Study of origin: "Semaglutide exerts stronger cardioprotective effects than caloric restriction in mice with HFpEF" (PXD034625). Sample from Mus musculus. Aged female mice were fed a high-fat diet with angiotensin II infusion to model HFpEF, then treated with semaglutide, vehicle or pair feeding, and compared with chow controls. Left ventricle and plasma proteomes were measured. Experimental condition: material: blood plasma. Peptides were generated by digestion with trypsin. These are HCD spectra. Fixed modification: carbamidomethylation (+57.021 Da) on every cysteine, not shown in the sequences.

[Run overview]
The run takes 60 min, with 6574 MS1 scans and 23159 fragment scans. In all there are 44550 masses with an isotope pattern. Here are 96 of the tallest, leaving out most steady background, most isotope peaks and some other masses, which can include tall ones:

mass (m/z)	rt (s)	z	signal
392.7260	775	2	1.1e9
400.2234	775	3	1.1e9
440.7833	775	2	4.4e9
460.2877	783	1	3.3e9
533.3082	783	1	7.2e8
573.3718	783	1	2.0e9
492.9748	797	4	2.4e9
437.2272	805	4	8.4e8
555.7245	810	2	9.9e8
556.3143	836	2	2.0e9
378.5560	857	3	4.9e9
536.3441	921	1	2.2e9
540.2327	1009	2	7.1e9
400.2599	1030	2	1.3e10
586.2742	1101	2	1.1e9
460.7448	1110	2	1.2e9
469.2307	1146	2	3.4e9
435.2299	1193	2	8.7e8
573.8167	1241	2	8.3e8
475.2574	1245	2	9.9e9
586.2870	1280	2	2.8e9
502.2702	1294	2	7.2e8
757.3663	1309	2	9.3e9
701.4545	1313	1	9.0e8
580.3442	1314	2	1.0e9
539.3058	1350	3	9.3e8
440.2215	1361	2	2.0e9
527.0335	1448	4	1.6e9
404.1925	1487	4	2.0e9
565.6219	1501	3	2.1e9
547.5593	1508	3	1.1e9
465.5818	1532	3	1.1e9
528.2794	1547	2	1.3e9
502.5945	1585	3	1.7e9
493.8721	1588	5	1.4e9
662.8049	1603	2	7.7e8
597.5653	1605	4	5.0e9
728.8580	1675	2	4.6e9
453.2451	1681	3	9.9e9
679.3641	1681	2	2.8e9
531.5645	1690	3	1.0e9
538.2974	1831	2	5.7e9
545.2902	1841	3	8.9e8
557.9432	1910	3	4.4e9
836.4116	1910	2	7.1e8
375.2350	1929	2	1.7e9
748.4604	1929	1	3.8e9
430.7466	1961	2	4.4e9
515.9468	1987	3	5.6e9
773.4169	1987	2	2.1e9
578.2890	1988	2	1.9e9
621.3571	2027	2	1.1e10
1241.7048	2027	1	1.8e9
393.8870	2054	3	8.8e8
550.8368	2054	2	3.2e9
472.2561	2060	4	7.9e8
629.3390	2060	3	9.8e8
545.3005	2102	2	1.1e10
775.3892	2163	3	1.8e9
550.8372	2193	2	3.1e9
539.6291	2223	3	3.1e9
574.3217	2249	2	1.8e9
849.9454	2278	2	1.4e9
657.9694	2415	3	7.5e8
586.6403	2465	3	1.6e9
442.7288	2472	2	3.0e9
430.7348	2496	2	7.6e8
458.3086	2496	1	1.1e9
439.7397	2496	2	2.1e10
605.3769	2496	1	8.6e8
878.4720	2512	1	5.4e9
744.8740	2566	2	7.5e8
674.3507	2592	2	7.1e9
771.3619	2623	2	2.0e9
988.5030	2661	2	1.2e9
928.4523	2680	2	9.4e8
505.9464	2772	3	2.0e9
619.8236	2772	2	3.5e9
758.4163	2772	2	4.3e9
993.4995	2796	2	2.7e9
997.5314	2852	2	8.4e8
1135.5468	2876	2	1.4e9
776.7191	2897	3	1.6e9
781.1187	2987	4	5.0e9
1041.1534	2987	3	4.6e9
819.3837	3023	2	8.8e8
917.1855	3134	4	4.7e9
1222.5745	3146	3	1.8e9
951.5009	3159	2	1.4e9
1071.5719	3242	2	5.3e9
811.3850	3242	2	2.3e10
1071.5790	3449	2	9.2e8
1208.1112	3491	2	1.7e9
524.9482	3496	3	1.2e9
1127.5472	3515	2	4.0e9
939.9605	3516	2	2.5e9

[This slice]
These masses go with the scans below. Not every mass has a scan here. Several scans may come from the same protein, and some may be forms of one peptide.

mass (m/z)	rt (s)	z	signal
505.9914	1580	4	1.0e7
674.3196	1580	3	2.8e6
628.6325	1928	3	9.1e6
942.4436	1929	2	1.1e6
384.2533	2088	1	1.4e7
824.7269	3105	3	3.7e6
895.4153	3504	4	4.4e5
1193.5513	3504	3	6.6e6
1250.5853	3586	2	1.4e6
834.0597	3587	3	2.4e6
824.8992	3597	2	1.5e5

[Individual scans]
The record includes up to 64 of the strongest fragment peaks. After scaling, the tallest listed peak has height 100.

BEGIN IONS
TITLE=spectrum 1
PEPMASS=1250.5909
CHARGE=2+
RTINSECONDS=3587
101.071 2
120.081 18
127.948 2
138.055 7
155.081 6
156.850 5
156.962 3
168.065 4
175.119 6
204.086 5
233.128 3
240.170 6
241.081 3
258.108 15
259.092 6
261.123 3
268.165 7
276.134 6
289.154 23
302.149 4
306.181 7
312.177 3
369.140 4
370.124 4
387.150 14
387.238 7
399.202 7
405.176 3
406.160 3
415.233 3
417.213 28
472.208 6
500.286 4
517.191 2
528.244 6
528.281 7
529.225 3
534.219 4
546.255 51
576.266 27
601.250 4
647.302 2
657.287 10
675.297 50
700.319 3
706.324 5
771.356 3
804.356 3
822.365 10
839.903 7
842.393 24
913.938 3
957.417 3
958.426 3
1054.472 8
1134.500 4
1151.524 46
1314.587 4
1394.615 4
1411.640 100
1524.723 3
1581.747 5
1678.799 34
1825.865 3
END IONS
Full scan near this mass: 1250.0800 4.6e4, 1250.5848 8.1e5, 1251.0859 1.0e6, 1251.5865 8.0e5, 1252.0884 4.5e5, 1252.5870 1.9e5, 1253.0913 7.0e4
Plausible peptides:
#1 [+27.9949]-LFQEEFPGIPYPPDAAVECHR | high
Assigned peaks: Imm-Q = 101.071; Imm-F = 120.081; int. PG = 155.081; y1 = 175.119; int. PY-CO = 233.128; int. EE-H2O = 241.081; int. QE = 258.108; int. EE = 259.092; int. PY = 261.123; int. PGI = 268.165; int. FQ = 276.134; b2 = 289.154; int. FPG = 302.149; y2 = 312.177; int. QEE-H2O = 369.140; int. QEE = 387.150; b3-H2O = 399.202; int. FQE = 405.176; int. EEF = 406.160; int. FPGI = 415.233; b3 = 417.213; y3 = 472.208; b4-H2O = 528.244; int. PGIPY = 528.281; b4-NH3 = 529.225; int. FQEE = 534.219; b4 = 546.255; y10^2+ = 576.266; y4 = 601.250; a5 = 647.302; b5-H2O = 657.287; b5 = 675.297; y5 = 700.319; y12^2+ = 706.324; y6 = 771.356; b6-H2O = 804.356; b6 = 822.365; y15^2+ = 839.903; y7 = 842.393; y8 = 957.417; b8-H2O = 958.426; y9 = 1054.472; y10-NH3 = 1134.500; y10 = 1151.524; y11 = 1314.587; y12-NH3 = 1394.615; y12 = 1411.640; y13 = 1524.723; y14 = 1581.747; y15 = 1678.799; y16 = 1825.865

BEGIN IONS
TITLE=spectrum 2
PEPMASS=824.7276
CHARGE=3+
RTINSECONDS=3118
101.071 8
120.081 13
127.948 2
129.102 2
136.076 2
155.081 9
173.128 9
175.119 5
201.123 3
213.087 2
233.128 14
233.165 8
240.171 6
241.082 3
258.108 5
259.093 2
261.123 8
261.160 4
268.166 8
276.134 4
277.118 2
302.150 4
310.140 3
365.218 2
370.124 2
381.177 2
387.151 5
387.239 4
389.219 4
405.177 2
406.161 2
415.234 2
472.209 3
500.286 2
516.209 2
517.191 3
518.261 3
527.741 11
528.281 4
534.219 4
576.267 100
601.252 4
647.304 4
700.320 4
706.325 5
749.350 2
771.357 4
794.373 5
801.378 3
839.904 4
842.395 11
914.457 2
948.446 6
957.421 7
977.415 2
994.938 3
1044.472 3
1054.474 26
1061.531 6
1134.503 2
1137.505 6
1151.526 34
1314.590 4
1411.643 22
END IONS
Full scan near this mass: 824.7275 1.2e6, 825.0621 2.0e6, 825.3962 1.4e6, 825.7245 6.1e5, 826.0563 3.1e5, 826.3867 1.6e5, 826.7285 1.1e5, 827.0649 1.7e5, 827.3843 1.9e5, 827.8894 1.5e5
Compared with scan 1, the neutral mass is about 28.01 Da lighter. The peaks in common include scan 1's y8, y9, y10, y10^2+, y11, y12, y12^2+ and y15^2+. Moved by the same mass: scan 1's b4 to 518.261, b5 to 647.304, b6 to 794.373.
Plausible peptides:
#1 LFQEEFPGIPYPPDAAVECHR | very high
Assigned peaks: Imm-Q = 101.071; Imm-F = 120.081; Imm-Y = 136.076; int. PG = 155.081; y1 = 175.119; int. PD = 213.087; int. PY-CO = 233.128; a2 = 233.165; int. EE-H2O = 241.082; int. QE = 258.108; int. EE = 259.093; int. PY = 261.123; b2 = 261.160; int. PGI = 268.166; int. FQ = 276.134; int. EF = 277.118; int. FPG = 302.150; int. PPD = 310.140; int. PGIP = 365.218; int. PPDA = 381.177; int. QEE = 387.151; b3 = 389.219; int. FQE = 405.177; int. EEF = 406.161; int. FPGI = 415.234; y3 = 472.209; b4 = 518.261; y9^2+ = 527.741; int. PGIPY = 528.281; int. FQEE = 534.219; y10^2+ = 576.267; y4 = 601.252; b5 = 647.304; y5 = 700.320; y12^2+ = 706.325; y6 = 771.357; b6 = 794.373; y15^2+ = 839.904; y7 = 842.395; b8 = 948.446; y8 = 957.421; y9 = 1054.474; b9 = 1061.531; y10-NH3 = 1134.503; y10 = 1151.526; y11 = 1314.590; y12 = 1411.643

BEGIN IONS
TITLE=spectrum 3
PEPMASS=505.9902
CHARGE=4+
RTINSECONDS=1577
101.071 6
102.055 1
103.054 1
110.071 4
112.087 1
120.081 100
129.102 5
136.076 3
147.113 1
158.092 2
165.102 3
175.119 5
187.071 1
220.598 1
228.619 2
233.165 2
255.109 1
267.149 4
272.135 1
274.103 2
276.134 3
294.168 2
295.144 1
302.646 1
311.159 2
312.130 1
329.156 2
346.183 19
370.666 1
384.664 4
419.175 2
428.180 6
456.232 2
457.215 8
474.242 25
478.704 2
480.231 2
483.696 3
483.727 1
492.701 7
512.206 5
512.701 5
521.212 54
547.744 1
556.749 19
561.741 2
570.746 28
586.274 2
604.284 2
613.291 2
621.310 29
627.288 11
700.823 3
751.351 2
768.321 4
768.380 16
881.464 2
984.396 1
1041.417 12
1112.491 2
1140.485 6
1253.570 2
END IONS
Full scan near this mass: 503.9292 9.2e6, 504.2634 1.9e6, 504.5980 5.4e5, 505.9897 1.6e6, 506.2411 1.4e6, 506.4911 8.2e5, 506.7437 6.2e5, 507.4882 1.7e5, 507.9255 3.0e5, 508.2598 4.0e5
Plausible peptides:
#1 HRGECQSEGVLFFQGNR | very high
Assigned peaks: Imm-Q = 101.071; Imm-E = 102.055; Imm-H = 110.071; Imm-R-NH3 = 112.087; Imm-F = 120.081; y1-NH3 = 158.092; y1 = 175.119; int. GE = 187.071; int. FF-CO = 267.149; y2-NH3 = 272.135; int. SEG = 274.103; int. FQ = 276.134; b2 = 294.168; int. FF = 295.144; y5-NH3^2+ = 302.646; y5^2+ = 311.159; y3-NH3 = 329.156; y3 = 346.183; b6^2+ = 384.664; b7-H2O^2+ = 419.175; b7^2+ = 428.180; y4-H2O = 456.232; y4-NH3 = 457.215; y4 = 474.242; b4 = 480.231; b8-H2O^2+ = 483.696; b8^2+ = 492.701; b9-H2O^2+ = 512.206; b9-NH3^2+ = 512.701; b9^2+ = 521.212; b10-H2O^2+ = 561.741; b10^2+ = 570.746; y5-NH3 = 604.284; y5 = 621.310; b11^2+ = 627.288; b12^2+ = 700.823; y6-NH3 = 751.351; b6 = 768.321; y6 = 768.380; y7 = 881.464; b8 = 984.396; b9 = 1041.417; a10 = 1112.491; b10 = 1140.485; b11 = 1253.570

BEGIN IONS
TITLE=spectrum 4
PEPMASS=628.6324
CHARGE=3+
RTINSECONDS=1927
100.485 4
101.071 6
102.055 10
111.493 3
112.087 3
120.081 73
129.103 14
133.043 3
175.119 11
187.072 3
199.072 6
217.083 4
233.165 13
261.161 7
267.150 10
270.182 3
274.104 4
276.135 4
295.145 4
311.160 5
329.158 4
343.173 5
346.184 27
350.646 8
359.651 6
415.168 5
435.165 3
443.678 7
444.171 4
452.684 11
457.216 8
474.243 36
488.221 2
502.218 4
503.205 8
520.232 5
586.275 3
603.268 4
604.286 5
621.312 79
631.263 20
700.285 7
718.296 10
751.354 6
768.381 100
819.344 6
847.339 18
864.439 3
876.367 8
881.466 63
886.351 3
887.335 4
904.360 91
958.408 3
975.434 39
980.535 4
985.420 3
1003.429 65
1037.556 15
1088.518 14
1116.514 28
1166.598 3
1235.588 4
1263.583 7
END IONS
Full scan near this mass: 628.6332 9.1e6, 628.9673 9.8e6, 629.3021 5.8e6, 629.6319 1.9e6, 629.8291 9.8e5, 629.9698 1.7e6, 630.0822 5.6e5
Compared with scan 3, the neutral mass is about 137.06 Da lighter. Shared peaks include scan 3's y1, y3, y4, y5, y5^2+, y6 and y7. Shifted by that mass, divided by the ion's charge: scan 3's b4 to 343.173 (b3 here), b6 to 631.263 (b5 here), b7^2+ to 359.651 (b6^2+ here), b8 to 847.339 (b7 here), b9 to 904.360 (b8 here).
Plausible peptides:
#1 RGECQSEGVLFFQGNR | very high
Assigned peaks: Imm-Q = 101.071; Imm-E = 102.055; Imm-R-NH3 = 112.087; Imm-F = 120.081; Imm-C(cam) = 133.043; y1 = 175.119; int. GE = 187.072; int. SE-H2O = 199.072; int. SE = 217.083; int. LF-CO = 233.165; int. LF = 261.161; int. FF-CO = 267.150; int. GVL = 270.182; int. SEG = 274.104; int. FQ = 276.135; int. FF = 295.145; y5^2+ = 311.160; y3-NH3 = 329.158; b3 = 343.173; y3 = 346.184; b6-H2O^2+ = 350.646; b6^2+ = 359.651; b7-H2O^2+ = 415.168; b8-H2O^2+ = 443.678; b8-NH3^2+ = 444.171; b8^2+ = 452.684; y4-NH3 = 457.216; y4 = 474.243; b9^2+ = 502.218; b4 = 503.205; a5 = 603.268; y5-NH3 = 604.286; y5 = 621.312; b5 = 631.263; b6-H2O = 700.285; b6 = 718.296; y6-NH3 = 751.354; y6 = 768.381; a7 = 819.344; b7 = 847.339; y7-NH3 = 864.439; a8 = 876.367; y7 = 881.466; b8-H2O = 886.351; b8-NH3 = 887.335; b8 = 904.360; a9 = 975.434; y8 = 980.535; b9-H2O = 985.420; b9 = 1003.429; y9 = 1037.556; a10 = 1088.518; b10 = 1116.514; y10 = 1166.598; a11 = 1235.588; b11 = 1263.583

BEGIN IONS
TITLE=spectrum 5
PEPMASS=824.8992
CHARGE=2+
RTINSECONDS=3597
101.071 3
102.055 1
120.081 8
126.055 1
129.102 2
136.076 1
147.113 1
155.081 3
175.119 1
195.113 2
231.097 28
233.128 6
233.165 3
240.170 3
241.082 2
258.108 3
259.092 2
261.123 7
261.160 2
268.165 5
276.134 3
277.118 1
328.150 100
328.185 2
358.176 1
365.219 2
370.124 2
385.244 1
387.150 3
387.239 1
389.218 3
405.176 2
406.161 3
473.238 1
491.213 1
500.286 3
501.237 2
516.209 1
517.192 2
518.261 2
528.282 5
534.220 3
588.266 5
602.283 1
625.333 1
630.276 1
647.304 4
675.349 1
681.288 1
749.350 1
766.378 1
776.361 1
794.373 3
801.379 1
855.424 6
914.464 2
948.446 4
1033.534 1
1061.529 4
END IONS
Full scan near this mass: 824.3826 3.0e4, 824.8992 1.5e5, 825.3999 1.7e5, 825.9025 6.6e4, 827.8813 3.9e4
Against scan 2, the neutral mass is about 823.38 Da lighter. Shared peaks include that scan's b2, b3, b4, b5, b6, b8 and b9. Shifted by that mass: scan 2's y9 to 231.097 (y2 here), y10 to 328.150 (y3 here), y11 to 491.213 (y4 here), y12 to 588.266 (y5 here).
Plausible peptides:
#1 LFQEEFPGIPYPPD | very high
Assigned peaks: Imm-Q = 101.071; Imm-E = 102.055; Imm-F = 120.081; Imm-Y = 136.076; int. PG = 155.081; int. PP = 195.113; y2 = 231.097; int. PY-CO = 233.128; a2 = 233.165; int. EE-H2O = 241.082; int. QE = 258.108; int. EE = 259.092; int. PY = 261.123; b2 = 261.160; int. PGI = 268.165; int. FQ = 276.134; int. EF = 277.118; y3 = 328.150; int. PYP = 358.176; int. PGIP = 365.219; int. QEE = 387.150; b3 = 389.218; int. FQE = 405.176; int. EEF = 406.161; y4 = 491.213; b4-NH3 = 501.237; b4 = 518.261; int. PGIPY = 528.282; int. FQEE = 534.220; y5 = 588.266; int. PGIPYP = 625.333; b5-NH3 = 630.276; b5 = 647.304; a6 = 766.378; b6-H2O = 776.361; b6 = 794.373; y8 = 855.424; b8 = 948.446; a9 = 1033.534; b9 = 1061.529

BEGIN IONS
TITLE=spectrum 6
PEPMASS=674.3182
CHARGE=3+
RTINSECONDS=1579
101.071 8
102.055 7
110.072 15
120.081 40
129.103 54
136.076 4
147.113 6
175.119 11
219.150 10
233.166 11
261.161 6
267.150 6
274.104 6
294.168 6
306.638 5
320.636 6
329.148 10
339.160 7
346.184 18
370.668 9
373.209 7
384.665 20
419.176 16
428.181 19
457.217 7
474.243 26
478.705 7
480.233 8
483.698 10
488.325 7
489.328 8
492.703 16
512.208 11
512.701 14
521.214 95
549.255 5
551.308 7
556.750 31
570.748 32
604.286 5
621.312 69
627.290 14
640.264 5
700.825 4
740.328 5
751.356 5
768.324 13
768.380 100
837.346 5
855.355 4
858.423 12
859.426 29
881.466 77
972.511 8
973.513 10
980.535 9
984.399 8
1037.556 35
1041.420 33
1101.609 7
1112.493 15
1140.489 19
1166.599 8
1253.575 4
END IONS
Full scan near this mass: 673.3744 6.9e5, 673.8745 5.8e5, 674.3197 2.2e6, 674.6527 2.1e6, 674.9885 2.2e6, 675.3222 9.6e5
Same neutral mass as scan 3, in a different charge state and at about the same time. Shared peaks include that scan's b11^2+, b12^2+, y1, y3, y4, y5, y6 and y7.
Plausible peptides:
#1 HRGECQSEGVLFFQGNR | very high
Assigned peaks: Imm-Q = 101.071; Imm-E = 102.055; Imm-H = 110.072; Imm-F = 120.081; y1 = 175.119; int. LF-CO = 233.166; int. LF = 261.161; int. SEG = 274.104; b2 = 294.168; b5^2+ = 320.636; y3 = 346.184; b6^2+ = 384.665; b7-H2O^2+ = 419.176; b7^2+ = 428.181; y4-NH3 = 457.217; y4 = 474.243; b4 = 480.233; b8-H2O^2+ = 483.698; b8^2+ = 492.703; b9-H2O^2+ = 512.208; b9-NH3^2+ = 512.701; b9^2+ = 521.214; b10^2+ = 570.748; y5-NH3 = 604.286; y5 = 621.312; b11^2+ = 627.290; b5 = 640.264; b12^2+ = 700.825; a6 = 740.328; y6-NH3 = 751.356; b6 = 768.324; y6 = 768.380; b7-H2O = 837.346; b7 = 855.355; y7 = 881.466; y8 = 980.535; b8 = 984.399; y9 = 1037.556; b9 = 1041.420; a10 = 1112.493; b10 = 1140.489; y10 = 1166.599; b11 = 1253.575

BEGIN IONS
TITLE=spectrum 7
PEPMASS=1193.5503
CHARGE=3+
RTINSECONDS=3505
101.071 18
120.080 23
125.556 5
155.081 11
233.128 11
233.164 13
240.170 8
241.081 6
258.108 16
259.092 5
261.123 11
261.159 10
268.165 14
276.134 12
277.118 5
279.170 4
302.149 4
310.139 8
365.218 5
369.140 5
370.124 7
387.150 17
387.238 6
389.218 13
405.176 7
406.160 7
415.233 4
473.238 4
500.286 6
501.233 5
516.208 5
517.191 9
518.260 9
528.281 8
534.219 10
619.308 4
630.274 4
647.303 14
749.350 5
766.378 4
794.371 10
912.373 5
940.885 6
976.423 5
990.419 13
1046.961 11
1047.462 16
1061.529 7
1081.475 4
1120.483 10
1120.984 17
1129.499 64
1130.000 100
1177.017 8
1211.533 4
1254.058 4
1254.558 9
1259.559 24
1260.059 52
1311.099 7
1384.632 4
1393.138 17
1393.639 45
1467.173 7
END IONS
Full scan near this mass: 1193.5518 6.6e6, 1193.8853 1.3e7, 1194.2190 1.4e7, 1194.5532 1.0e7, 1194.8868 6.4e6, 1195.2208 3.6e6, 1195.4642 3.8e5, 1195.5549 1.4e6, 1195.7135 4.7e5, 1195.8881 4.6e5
Against scan 2, the neutral mass is about 1106.47 Da heavier. The peaks in common include that scan's b2, b3, b4, b5, b6 and b9. Shifted by that mass, divided by the ion's charge: that scan's y10^2+ to 1129.499 (y20^2+ here), y12^2+ to 1259.559 (y22^2+ here), y15^2+ to 1393.138 (y25^2+ here).
Plausible peptides:
#1 LFQEEFPGIPYPPDAAVECHRGECQSEGVLF | high
Assigned peaks: Imm-Q = 101.071; Imm-F = 120.080; a2 = 233.164; int. DAA = 258.108; b2 = 261.159; int. PGI = 268.165; y2 = 279.170; int. FPG = 302.149; int. PPD = 310.139; int. PGIP = 365.218; int. QEE-H2O = 369.140; int. QEE = 387.150; b3 = 389.218; int. FQE = 405.176; int. EEF = 406.160; int. FPGI = 415.233; b4-NH3 = 501.233; b4 = 518.260; int. PGIPY = 528.281; int. FQEE = 534.219; a5 = 619.308; b5-NH3 = 630.274; b5 = 647.303; a6 = 766.378; b6 = 794.371; b9 = 1061.529; y20-NH3^2+ = 1120.984; y20^2+ = 1129.499; y20^2+ isotope = 1130.000; y22^2+ = 1259.559; y22^2+ isotope = 1260.059; y25-NH3^2+ = 1384.632; y25^2+ = 1393.138; y25^2+ isotope = 1393.639

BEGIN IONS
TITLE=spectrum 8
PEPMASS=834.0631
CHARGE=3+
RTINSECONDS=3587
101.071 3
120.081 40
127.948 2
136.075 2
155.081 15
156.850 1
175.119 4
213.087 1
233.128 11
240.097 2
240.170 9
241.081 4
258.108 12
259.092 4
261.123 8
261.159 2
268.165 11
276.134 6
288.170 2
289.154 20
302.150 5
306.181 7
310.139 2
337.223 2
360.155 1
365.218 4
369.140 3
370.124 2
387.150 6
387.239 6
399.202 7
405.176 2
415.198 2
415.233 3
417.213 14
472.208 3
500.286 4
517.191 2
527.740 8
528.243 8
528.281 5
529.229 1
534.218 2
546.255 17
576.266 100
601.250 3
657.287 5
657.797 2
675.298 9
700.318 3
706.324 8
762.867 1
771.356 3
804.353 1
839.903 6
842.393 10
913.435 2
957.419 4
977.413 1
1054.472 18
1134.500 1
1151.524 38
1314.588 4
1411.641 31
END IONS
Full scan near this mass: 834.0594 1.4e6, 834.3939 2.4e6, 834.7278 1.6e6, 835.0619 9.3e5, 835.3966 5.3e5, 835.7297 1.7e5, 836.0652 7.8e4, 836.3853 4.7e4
The same neutral mass as scan 1, in a different charge state and at about the same time. Shared peaks include scan 1's y8, y9, y10, y10^2+, y11, y12, y12^2+ and y15^2+.
Plausible peptides:
#1 [+27.9949]-LFQEEFPGIPYPPDAAVECHR | moderate
Assigned peaks: Imm-Q = 101.071; Imm-F = 120.081; Imm-Y = 136.075; int. PG = 155.081; y1 = 175.119; int. PD = 213.087; int. PY-CO = 233.128; int. QE-H2O = 240.097; int. EE-H2O = 241.081; int. QE = 258.108; int. EE = 259.092; int. PY = 261.123; a2 = 261.159; int. PGI = 268.165; int. FQ = 276.134; b2 = 289.154; int. FPG = 302.150; int. PPD = 310.139; int. PGIP = 365.218; int. QEE-H2O = 369.140; int. QEE = 387.150; b3-H2O = 399.202; int. FQE = 405.176; int. FPGI = 415.233; b3 = 417.213; y3 = 472.208; y9^2+ = 527.740; b4-H2O = 528.243; int. PGIPY = 528.281; b4-NH3 = 529.229; int. FQEE = 534.218; b4 = 546.255; y10^2+ = 576.266; y4 = 601.250; b5-H2O = 657.287; y11^2+ = 657.797; b5 = 675.298; y5 = 700.318; y12^2+ = 706.324; y13^2+ = 762.867; y6 = 771.356; b6-H2O = 804.353; y15^2+ = 839.903; y7 = 842.393; y16^2+ = 913.435; y8 = 957.419; y9 = 1054.472; y10-NH3 = 1134.500; y10 = 1151.524; y11 = 1314.588; y12 = 1411.641

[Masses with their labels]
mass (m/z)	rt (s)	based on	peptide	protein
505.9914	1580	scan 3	HRGECQSEGVLFFQGNR	Hpx
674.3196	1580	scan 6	HRGECQSEGVLFFQGNR	Hpx
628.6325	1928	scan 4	RGECQSEGVLFFQGNR	Hpx
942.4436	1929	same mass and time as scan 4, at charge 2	RGECQSEGVLFFQGNR	Hpx
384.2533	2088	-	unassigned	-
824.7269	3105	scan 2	LFQEEFPGIPYPPDAAVECHR	Hpx
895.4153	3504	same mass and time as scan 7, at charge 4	LFQEEFPGIPYPPDAAVECHRGECQSEGVLF	Hpx
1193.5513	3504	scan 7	LFQEEFPGIPYPPDAAVECHRGECQSEGVLF	Hpx
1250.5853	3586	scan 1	[+27.9949]-LFQEEFPGIPYPPDAAVECHR	Hpx
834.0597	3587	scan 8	[+27.9949]-LFQEEFPGIPYPPDAAVECHR (uncertain)	Hpx, if the peptide is right
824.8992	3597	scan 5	LFQEEFPGIPYPPD	Hpx

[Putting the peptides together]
- Scans 1, 2, 3, 4, 5, 6 and 7: 5 peptides of Hemopexin (Hpx, Q91X72). These scans cover residues 130-165 of its 460 residues. Scan 8 may belong here too.